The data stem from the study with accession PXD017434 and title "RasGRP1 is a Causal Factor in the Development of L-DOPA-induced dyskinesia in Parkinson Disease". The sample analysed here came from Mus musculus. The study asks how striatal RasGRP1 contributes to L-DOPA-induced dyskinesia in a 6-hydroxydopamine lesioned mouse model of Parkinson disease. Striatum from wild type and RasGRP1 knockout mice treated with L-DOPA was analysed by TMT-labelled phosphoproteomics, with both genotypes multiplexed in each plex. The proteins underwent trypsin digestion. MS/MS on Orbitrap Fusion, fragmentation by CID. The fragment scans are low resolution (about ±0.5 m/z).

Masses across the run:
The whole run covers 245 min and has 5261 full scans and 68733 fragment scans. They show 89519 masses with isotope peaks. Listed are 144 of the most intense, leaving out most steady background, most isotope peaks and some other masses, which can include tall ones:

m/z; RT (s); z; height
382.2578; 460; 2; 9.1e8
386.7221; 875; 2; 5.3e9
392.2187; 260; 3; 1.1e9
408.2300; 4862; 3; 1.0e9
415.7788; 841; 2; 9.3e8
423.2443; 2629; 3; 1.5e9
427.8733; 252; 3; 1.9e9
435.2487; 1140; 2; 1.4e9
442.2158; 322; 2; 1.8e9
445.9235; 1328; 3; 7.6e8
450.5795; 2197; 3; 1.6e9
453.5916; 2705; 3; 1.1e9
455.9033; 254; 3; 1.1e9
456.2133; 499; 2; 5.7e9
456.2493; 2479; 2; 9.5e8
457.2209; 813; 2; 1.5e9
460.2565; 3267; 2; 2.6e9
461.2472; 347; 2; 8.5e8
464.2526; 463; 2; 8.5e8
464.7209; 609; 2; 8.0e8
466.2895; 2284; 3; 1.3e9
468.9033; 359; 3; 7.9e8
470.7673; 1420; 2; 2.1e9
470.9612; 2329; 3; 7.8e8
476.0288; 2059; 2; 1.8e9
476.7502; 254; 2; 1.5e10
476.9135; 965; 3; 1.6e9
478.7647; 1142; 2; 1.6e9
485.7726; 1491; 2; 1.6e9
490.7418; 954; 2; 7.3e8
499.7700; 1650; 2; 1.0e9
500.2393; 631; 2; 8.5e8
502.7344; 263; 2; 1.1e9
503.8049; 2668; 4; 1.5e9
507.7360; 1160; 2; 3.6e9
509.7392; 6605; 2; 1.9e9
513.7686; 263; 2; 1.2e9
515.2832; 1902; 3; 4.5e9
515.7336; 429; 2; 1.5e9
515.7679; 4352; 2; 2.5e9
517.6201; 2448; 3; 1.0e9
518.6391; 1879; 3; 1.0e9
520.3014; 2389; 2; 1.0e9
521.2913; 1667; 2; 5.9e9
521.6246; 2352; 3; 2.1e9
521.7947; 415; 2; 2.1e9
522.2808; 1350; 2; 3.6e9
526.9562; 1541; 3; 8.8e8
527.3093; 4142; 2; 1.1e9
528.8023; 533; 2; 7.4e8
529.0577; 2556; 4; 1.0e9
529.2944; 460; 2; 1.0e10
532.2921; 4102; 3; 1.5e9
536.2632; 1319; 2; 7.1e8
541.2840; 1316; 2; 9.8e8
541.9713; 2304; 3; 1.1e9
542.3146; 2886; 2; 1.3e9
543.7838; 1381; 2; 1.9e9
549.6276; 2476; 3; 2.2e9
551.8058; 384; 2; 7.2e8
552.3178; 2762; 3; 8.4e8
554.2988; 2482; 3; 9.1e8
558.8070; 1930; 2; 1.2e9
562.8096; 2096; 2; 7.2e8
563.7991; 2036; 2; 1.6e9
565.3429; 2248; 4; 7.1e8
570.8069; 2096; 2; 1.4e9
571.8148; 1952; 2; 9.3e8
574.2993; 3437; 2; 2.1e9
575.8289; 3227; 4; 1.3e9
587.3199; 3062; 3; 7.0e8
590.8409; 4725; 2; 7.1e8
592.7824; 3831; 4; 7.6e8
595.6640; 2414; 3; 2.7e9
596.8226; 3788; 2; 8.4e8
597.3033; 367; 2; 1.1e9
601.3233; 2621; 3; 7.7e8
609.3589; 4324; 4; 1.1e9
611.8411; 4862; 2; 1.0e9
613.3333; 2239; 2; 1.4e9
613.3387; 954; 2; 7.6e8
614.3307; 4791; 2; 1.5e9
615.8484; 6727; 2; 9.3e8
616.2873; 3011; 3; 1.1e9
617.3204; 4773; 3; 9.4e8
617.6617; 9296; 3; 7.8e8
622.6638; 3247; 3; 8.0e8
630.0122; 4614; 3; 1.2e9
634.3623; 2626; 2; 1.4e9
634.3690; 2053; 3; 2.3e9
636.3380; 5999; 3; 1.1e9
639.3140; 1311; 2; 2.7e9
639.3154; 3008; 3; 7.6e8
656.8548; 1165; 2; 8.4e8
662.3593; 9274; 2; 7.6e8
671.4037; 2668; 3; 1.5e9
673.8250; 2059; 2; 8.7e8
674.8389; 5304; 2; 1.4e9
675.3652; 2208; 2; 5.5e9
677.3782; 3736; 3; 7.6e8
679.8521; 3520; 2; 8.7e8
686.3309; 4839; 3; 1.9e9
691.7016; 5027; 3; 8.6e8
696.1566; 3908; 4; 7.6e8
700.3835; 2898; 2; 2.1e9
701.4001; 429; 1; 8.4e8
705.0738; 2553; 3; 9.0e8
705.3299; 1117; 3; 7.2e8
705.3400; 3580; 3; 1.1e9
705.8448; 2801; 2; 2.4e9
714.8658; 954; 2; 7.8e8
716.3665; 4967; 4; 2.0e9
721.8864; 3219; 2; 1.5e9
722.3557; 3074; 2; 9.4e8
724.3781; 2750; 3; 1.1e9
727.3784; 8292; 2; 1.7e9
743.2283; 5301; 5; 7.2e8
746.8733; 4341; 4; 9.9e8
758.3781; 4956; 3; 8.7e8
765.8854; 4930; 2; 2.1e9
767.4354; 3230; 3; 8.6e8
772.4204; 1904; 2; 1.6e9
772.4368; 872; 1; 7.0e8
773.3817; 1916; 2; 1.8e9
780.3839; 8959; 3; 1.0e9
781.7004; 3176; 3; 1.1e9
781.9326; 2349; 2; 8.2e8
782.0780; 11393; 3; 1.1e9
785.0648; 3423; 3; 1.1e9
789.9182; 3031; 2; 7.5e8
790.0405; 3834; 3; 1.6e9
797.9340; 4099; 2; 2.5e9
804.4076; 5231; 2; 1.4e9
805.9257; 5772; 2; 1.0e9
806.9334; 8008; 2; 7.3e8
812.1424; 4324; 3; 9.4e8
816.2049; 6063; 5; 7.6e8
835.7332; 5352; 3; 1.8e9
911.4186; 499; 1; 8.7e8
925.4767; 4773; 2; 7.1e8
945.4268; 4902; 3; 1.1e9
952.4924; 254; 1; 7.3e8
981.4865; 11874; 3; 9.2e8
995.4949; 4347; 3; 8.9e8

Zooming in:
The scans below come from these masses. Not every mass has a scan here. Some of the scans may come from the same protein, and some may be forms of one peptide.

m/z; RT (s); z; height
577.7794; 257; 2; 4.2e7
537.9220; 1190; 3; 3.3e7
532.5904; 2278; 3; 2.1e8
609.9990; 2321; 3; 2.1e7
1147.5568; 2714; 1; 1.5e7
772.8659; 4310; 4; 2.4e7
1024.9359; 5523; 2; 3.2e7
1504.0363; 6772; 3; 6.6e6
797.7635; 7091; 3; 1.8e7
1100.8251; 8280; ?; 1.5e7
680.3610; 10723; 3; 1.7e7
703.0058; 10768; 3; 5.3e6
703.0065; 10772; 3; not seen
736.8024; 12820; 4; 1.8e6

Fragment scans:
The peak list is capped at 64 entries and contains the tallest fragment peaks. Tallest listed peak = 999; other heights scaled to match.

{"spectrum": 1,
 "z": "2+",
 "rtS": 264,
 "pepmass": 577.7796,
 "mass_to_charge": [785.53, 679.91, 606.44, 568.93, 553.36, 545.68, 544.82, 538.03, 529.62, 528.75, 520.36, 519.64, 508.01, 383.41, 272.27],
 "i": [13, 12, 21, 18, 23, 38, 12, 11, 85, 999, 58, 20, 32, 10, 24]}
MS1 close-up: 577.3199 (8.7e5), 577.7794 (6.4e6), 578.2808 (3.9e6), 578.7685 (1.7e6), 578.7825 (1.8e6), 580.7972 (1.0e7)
Peak annotations: {"y2+ +PR": 272.27, "b6-H3PO4+": 785.53, "precursor-H3PO4++": 528.75}
First choice: (+229.16)-EGGSRS(+79.97)PR
Est. probability: 50%
Alternatives: (+229.16)-EGGS(+79.97)RSPR [10%]
From: Diacylglycerol kinase iota (Dgki, D3YWQ0), if the peptide is right

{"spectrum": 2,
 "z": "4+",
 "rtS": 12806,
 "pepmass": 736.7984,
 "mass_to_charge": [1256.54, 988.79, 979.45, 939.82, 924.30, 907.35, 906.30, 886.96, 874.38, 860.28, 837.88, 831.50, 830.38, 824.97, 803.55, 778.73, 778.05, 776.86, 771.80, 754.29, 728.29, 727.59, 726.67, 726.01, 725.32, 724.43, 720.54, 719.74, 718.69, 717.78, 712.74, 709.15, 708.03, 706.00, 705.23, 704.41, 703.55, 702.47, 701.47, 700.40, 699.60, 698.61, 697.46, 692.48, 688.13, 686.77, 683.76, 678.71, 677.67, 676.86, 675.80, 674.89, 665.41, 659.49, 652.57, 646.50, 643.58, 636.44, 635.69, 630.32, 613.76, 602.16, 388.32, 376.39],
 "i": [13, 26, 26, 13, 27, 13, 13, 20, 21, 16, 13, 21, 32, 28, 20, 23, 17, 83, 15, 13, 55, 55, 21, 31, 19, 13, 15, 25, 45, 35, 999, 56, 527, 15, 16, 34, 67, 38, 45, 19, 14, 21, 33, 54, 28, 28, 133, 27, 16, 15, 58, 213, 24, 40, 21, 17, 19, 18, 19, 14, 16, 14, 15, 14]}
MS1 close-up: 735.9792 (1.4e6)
Peak annotations: nothing assigned
First choice: no confident match

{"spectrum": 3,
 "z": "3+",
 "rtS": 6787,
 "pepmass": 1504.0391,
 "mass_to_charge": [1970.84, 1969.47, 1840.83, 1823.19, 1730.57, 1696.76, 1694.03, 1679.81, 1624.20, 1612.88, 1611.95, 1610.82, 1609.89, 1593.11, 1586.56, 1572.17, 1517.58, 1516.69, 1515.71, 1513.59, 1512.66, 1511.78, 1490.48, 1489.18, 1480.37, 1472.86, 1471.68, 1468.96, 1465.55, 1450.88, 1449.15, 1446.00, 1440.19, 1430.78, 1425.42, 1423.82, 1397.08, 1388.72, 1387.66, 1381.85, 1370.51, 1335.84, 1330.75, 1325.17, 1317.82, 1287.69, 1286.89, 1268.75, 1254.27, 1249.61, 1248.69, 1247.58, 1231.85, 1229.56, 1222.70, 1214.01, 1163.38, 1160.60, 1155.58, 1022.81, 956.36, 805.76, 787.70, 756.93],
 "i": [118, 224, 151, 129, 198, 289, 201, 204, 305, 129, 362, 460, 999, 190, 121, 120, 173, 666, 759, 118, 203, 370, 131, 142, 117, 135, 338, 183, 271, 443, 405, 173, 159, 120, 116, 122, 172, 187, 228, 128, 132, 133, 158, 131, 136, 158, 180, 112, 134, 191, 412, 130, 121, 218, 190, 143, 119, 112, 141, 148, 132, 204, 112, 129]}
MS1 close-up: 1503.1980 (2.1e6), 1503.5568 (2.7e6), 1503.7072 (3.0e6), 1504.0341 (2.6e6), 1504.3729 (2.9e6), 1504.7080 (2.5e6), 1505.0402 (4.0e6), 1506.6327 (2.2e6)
Peak annotations: {"y9+": 1248.69, "y11+ +PS(+79.97)": 1512.66, "y12+ +P": 1609.89, "y13+ +S": 1696.76, "y19++": 1163.38, "y22++ +QTD": 1335.84, "y24++ +QV": 1449.15, "b9+": 1229.56, "b11+ +GT": 1387.66, "b12+ +Q": 1515.71, "b25++": 1450.88, "y12-H3PO4+": 1511.78, "y21-H3PO4++": 1222.70, "y24-H2O++": 1440.19, "b29++ or y13-NH3+": 1679.81, "y9+ iso1": 1249.61, "b11+ iso1": 1388.72, "y11+ iso1": 1513.59, "b12+ iso1": 1516.69, "y12+ iso1": 1610.82}
First choice: (+229.16)-NIQQDNSEAGTQPQVQTDGQQTSQSPPS(+79.97)PELTSEESK(+229.16) selected as M+1
Est. probability: 70%
Alternatives: none in contention
From: Heat shock protein 105 kDa (Hsph1, Q61699), if the peptide is right

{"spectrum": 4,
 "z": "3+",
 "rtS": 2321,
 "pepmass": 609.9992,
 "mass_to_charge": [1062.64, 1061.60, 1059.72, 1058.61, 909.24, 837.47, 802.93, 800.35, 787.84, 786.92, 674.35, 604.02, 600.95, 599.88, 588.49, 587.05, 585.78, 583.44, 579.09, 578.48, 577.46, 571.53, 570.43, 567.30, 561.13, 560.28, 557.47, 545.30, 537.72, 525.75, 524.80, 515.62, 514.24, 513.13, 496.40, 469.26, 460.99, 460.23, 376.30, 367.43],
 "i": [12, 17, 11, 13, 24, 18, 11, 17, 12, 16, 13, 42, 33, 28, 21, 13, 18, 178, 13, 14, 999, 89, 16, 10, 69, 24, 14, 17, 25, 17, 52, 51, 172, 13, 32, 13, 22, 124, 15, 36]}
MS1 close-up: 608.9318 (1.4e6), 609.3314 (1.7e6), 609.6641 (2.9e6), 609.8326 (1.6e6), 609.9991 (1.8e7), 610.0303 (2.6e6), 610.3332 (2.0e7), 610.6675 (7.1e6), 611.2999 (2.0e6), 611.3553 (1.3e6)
Peak annotations: {"y2++ +K(+229.16)K(+229.16)": 367.43, "y4++ +GE": 460.23, "y5++ +E": 524.80, "y6++ +A": 560.28, "b7+": 909.24, "y7-H2O++": 599.88, "b4-H3PO4+": 514.24, "precursor-H3PO4+++": 577.46, "precursor-H2O+++": 604.02}
First choice: (+229.16)-GASS(+79.97)PAEGEK(+229.16)K(+229.16)
Est. probability: 90%
Alternatives: (+229.16)-GAS(+79.97)SPAEGEK(+229.16)K(+229.16) [5%]
From: Potassium voltage-gated channel subfamily KQT member 3 (Kcnq3, Q8K3F6)

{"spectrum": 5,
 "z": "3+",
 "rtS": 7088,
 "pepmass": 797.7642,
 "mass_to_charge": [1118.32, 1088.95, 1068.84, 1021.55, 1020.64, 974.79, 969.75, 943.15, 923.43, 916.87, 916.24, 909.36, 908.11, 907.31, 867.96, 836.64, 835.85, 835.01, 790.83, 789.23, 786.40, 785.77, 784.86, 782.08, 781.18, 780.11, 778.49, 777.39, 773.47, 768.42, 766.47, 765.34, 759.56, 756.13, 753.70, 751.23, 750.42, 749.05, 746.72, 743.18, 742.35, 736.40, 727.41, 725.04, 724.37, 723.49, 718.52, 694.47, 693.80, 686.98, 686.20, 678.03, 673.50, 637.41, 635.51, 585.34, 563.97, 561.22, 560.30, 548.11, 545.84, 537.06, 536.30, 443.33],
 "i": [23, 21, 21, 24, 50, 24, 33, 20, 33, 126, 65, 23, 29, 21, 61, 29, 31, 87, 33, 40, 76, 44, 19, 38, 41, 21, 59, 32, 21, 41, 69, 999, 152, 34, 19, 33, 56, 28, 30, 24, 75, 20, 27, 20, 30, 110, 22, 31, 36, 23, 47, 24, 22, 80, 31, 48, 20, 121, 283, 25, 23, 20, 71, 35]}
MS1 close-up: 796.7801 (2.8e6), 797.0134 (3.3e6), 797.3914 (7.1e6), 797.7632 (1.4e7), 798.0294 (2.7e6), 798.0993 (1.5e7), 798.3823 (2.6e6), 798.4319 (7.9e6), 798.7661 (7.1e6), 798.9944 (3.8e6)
Peak annotations: {"y3+ +PSK(+229.16)": 560.30, "y4+ +Y": 723.49, "y7+ +LIA": 1020.64, "b2+ +(+229.16)-NV": 443.33, "b11++": 835.01, "b12++ +Y": 916.87, "b8-H3PO4++": 637.41, "b10-H3PO4++": 750.42, "precursor-H3PO4+++": 765.34, "y3+ iso1": 561.22, "y4+ iso1": 724.37, "y7+ iso1": 1021.55}
First choice: (+229.16)-NVSK(+229.16)S(+79.97)DSDLIAYPSK(+229.16)
Est. probability: 50%
Alternatives: (+229.16)-NVS(+79.97)K(+229.16)SDSDLIAYPSK(+229.16) [40%]; (+229.16)-NVSK(+229.16)SDS(+79.97)DLIAYPSK(+229.16) [5%]
From: Ankyrin repeat and sterile alpha motif domain-containing protein 1B (Anks1b, Q8BIZ1)

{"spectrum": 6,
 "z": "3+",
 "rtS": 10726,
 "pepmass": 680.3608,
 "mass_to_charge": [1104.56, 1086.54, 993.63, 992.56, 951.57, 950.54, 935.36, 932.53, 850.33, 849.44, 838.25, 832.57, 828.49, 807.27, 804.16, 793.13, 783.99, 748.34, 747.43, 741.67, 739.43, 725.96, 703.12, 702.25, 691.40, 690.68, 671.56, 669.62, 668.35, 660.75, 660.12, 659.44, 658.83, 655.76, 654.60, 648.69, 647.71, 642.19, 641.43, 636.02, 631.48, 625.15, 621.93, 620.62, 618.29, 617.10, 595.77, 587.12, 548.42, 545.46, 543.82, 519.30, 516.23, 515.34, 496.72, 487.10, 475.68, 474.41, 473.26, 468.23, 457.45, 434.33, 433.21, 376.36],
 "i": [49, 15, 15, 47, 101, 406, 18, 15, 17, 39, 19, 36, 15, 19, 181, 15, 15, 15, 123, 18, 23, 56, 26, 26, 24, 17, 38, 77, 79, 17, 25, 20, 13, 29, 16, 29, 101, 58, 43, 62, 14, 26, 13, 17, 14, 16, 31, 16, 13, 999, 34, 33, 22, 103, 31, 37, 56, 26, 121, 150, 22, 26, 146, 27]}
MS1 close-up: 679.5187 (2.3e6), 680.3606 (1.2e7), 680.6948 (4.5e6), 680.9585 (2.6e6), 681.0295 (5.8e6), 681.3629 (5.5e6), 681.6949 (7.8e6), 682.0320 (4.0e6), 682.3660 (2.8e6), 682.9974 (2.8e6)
Peak annotations: {"y1+ +K(+229.16)": 376.36, "y2+ +P": 473.26, "y6++": 468.23, "y7+ +G": 992.56, "y8++ +P": 545.46, "y9++ +T": 595.77, "y11++ +IF": 725.96, "b5+": 849.44, "b6+ +T": 950.54, "b8+ +PG": 1104.56, "b13++": 832.57, "b7-H2O++": 515.34, "b8-H2O++": 543.82, "precursor-H3PO4+++": 647.71, "y2+ iso1": 474.41, "b5+ iso1": 850.33, "b6+ iso1": 951.57, "y7+ iso1": 993.63}
First choice: (+229.16)-IDMIFTPGPPST(+79.97)PK(+229.16)
Est. probability: 85%
Alternatives: (+229.16)-IDMIFTPGPPS(+79.97)TPK(+229.16) [15%]
From: Potassium voltage-gated channel subfamily KQT member 3 (Kcnq3, Q8K3F6)

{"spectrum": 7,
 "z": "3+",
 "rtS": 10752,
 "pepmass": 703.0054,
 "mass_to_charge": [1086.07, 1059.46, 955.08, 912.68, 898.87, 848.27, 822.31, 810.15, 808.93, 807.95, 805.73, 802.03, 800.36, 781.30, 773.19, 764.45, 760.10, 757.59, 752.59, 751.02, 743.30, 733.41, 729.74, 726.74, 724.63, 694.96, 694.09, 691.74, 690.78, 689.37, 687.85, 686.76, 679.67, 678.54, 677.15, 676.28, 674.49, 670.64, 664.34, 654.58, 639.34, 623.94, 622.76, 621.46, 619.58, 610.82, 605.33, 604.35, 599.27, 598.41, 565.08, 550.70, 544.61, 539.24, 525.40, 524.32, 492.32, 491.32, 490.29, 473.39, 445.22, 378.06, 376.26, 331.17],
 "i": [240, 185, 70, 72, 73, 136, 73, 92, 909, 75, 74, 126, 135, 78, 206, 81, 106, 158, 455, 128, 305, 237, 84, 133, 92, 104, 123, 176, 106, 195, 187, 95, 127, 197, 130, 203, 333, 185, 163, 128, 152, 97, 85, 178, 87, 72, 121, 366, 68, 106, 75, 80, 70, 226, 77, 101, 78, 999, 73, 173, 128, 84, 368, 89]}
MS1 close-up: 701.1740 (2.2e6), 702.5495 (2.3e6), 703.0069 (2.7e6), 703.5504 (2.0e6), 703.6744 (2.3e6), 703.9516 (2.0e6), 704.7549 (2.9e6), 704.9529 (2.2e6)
Peak annotations: {"y1+ +K(+229.16)": 376.26, "y2+ +D": 491.32, "y3+ +I": 604.35, "y4+ +E": 733.41, "b1+ +(+229.16)-T": 331.17, "b7+": 1059.46, "b9++ +WE": 687.85, "b10++ +E": 752.59, "b11++ +I": 808.93, "y9-H3PO4++": 674.49, "b10-H2O++": 743.30, "b11-H3PO4++": 760.10, "precursor-H3PO4+++": 670.64, "y2+ iso1": 492.32, "y3+ iso1": 605.33}
First choice: (+229.16)-TPSFTS(+79.97)EWEEIDK(+229.16)
Est. probability: 35%
Alternatives: (+229.16)-TPS(+79.97)FTSEWEEIDK(+229.16) [25%]; (+229.16)-TPSFT(+79.97)SEWEEIDK(+229.16) [25%]; (+229.16)-T(+79.97)PSFTSEWEEIDK(+229.16) [10%]
From: Ankyrin repeat and sterile alpha motif domain-containing protein 1B (Anks1b, Q8BIZ1)

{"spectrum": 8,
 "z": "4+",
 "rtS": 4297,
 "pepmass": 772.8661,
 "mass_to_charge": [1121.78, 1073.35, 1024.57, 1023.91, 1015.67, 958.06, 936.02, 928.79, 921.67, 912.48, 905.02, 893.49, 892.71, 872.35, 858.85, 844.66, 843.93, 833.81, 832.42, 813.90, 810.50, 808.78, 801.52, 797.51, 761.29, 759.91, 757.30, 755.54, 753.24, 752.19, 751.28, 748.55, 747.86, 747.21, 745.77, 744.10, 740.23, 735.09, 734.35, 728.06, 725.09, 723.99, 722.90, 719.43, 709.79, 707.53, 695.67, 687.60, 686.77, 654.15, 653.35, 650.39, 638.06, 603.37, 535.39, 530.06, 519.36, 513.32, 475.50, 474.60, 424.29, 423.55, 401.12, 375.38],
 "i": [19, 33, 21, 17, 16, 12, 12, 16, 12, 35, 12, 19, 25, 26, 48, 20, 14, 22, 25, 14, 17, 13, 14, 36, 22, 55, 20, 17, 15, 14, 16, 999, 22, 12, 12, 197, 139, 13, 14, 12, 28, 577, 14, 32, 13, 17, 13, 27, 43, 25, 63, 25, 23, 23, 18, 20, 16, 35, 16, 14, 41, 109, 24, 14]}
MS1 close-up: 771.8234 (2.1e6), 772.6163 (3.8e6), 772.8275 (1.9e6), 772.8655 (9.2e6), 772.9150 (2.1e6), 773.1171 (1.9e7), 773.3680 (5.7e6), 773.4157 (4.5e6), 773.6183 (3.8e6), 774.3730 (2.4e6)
Peak annotations: {"y20-H2O+++": 723.99, "b12-H3PO4++": 603.37, "b17-H3PO4++": 858.85, "precursor-H3PO4++++": 748.55}
First choice: (+42.01)-M(+15.99)TLPHS(+79.97)PGSAGEPQASQTVQVHRLEHR
Est. probability: 40%
Alternatives: (+42.01)-M(+15.99)TLPHSPGS(+79.97)AGEPQASQTVQVHRLEHR [10%]; (+42.01)-M(+15.99)T(+79.97)LPHSPGSAGEPQASQTVQVHRLEHR [5%]
From: Myomesin-3 (Myom3, A2ABU4), if the peptide is right

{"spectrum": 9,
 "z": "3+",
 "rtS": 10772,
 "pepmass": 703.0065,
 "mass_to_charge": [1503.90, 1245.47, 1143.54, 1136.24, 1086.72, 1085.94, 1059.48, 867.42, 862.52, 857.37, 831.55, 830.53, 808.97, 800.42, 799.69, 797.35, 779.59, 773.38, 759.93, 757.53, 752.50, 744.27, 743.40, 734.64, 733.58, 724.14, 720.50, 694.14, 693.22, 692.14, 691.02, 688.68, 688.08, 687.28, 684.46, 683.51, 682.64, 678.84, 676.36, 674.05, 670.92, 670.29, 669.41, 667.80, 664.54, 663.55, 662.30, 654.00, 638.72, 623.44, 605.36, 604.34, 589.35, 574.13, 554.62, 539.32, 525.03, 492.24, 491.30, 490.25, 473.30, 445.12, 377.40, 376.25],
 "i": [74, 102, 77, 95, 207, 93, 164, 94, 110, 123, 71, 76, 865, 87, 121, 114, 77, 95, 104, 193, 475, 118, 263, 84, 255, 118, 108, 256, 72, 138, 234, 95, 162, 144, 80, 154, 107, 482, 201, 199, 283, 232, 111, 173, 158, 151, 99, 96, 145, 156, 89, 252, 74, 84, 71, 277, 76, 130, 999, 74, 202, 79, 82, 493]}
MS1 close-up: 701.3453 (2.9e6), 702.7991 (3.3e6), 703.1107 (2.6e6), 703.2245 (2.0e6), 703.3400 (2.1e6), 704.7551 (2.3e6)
Peak annotations: {"y1+ +K(+229.16)": 376.25, "y2+ +D": 491.30, "y3+ +I": 604.34, "y5+ +EE": 862.52, "y6++ +W": 525.03, "y7++ +E": 589.35, "y9++ +TS": 683.51, "y11++ +SF": 800.42, "b7+": 1059.48, "b8+ +W": 1245.47, "b8++": 623.44, "b9++ +E": 688.08, "b10++ +E": 752.50, "b11++ +I": 808.97, "y2-H2O+": 473.30, "b2-H2O+": 490.25, "b9-H3PO4++": 638.72, "b9-H2O++": 678.84, "b10-H2O++": 743.40, "b11-H3PO4++": 759.93, "b12-H2O++": 857.37, "precursor-H3PO4+++": 670.29, "y1+ iso1": 377.40, "y2+ iso1": 492.24, "y3+ iso1": 605.36}
First choice: (+229.16)-T(+79.97)PSFTSEWEEIDK(+229.16)
Est. probability: 40%
Alternatives: (+229.16)-TPSFT(+79.97)SEWEEIDK(+229.16) [25%]; (+229.16)-TPSFTS(+79.97)EWEEIDK(+229.16) [20%]; (+229.16)-TPS(+79.97)FTSEWEEIDK(+229.16) [5%]
From: Ankyrin repeat and sterile alpha motif domain-containing protein 1B (Anks1b, Q8BIZ1)

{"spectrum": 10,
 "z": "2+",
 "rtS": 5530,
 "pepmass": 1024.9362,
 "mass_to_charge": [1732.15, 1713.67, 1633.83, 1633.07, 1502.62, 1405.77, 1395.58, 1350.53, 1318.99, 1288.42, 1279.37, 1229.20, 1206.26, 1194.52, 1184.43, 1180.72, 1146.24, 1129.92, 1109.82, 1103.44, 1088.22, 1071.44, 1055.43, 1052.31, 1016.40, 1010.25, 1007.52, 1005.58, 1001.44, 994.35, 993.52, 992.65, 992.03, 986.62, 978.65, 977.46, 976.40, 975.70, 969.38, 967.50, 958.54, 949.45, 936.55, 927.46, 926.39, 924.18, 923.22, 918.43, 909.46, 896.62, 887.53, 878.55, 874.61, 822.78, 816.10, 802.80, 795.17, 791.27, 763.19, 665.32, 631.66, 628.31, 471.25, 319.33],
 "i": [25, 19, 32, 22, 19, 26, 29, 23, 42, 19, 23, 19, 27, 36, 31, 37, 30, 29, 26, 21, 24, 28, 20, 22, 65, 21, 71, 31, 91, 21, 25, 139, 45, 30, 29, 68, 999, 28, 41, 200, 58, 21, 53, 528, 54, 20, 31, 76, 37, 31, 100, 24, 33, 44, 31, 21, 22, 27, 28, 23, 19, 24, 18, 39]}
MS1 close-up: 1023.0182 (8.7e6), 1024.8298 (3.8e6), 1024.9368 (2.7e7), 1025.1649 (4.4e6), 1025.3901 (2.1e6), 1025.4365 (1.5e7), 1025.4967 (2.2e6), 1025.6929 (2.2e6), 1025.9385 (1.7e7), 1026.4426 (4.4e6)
Peak annotations: nothing assigned
First choice: not identified

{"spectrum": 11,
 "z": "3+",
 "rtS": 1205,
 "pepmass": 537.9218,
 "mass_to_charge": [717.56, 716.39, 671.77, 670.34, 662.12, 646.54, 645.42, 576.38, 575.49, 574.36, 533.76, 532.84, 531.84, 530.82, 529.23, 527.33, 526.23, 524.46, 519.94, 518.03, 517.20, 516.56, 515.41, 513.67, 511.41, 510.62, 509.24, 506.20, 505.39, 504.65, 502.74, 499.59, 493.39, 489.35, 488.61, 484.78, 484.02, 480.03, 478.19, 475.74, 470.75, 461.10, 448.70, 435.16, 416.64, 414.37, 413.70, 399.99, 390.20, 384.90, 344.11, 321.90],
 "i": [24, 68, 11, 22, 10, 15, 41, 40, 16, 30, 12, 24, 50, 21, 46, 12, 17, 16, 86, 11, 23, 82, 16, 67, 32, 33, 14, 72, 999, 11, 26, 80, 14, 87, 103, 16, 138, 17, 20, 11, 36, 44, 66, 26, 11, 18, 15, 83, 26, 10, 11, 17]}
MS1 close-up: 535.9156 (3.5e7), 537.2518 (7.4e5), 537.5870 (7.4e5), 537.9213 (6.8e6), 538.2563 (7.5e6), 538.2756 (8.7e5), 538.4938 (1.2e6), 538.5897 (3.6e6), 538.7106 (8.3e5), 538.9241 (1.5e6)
Peak annotations: {"y3+ +SQR": 390.20, "y5+ +IA": 574.36, "y6+ +A": 645.42, "y7+ +A": 716.39, "b5++": 448.70, "b6++ +A": 484.02, "b7++ +A": 519.94, "b8++ +I": 576.38, "b6-H3PO4++": 435.16, "b7-H3PO4++": 470.75, "b5-H3PO4++ or y11-H3PO4+++": 399.99, "precursor-H3PO4+++": 505.39, "y6+ iso1": 646.54, "y7+ iso1": 717.56}
First choice: (+229.16)-SM(+15.99)S(+79.97)HQAAIASQR
Est. probability: 60%
Alternatives: (+229.16)-S(+79.97)M(+15.99)SHQAAIASQR [40%]
From: Vacuolar protein sorting-associated protein 26B (Vps26b, Q8C0E2)

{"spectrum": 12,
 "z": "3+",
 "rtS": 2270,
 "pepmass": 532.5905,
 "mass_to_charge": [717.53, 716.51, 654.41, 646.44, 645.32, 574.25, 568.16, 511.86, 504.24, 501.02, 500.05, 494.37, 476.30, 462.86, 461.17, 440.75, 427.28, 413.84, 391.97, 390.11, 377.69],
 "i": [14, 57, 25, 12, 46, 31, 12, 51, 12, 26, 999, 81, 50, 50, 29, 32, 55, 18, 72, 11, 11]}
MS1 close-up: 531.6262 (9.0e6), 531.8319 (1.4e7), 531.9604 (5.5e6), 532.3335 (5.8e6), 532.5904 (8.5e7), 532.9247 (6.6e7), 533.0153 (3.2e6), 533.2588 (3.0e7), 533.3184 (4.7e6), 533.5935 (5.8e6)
Peak annotations: {"y4+": 461.17, "y5+ +I": 574.25, "y6+ +A": 645.32, "b5++": 440.75, "b6++ +A": 476.30, "b7++ +A": 511.86, "b7-H3PO4++": 462.86, "precursor-H3PO4+++": 500.05, "y6+ iso1": 646.44}
First choice: (+229.16)-SMS(+79.97)HQAAIASQR
Est. probability: 50%
Alternatives: (+229.16)-S(+79.97)MSHQAAIASQR [45%]
From: Vacuolar protein sorting-associated protein 26B (Vps26b, Q8C0E2)

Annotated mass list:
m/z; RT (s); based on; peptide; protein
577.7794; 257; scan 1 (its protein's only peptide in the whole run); (+229.16)-EGGSRS(+79.97)PR (only a guess); Dgki, if the peptide is right (rests on one peptide)
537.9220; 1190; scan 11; (+229.16)-SM(+15.99)S(+79.97)HQAAIASQR (site uncertain); Vps26b
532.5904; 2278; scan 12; (+229.16)-SMS(+79.97)HQAAIASQR (site uncertain); Vps26b
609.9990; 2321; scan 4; (+229.16)-GASS(+79.97)PAEGEK(+229.16)K(+229.16) (site uncertain); Kcnq3
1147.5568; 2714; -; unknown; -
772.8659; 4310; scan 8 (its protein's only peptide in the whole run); (+42.01)-M(+15.99)TLPHS(+79.97)PGSAGEPQASQTVQVHRLEHR (only a guess); Myom3, if the peptide is right (rests on one peptide)
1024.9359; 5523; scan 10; unknown; -
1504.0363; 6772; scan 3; (+229.16)-NIQQDNSEAGTQPQVQTDGQQTSQSPPS(+79.97)PELTSEESK(+229.16) selected as M+1 (uncertain); Hsph1, if the peptide is right
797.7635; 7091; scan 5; (+229.16)-NVSK(+229.16)S(+79.97)DSDLIAYPSK(+229.16) (site uncertain); Anks1b
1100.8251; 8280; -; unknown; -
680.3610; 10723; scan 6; (+229.16)-IDMIFTPGPPST(+79.97)PK(+229.16) (site uncertain); Kcnq3
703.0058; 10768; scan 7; (+229.16)-TPSFTS(+79.97)EWEEIDK(+229.16) (site uncertain); Anks1b
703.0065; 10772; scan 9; (+229.16)-T(+79.97)PSFTSEWEEIDK(+229.16) (site uncertain); Anks1b
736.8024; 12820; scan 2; unknown; -

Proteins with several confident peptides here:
- Scans 4 and 6: 2 peptides of Potassium voltage-gated channel subfamily KQT member 3 (Kcnq3, Q8K3F6). These scans cover residues 569-582 and 663-673 of its 873 residues.
- Scans 5, 7 and 9: 2 peptides of Ankyrin repeat and sterile alpha motif domain-containing protein 1B (Anks1b, Q8BIZ1). These scans cover residues 734-748 and 772-784 of its 1259 residues.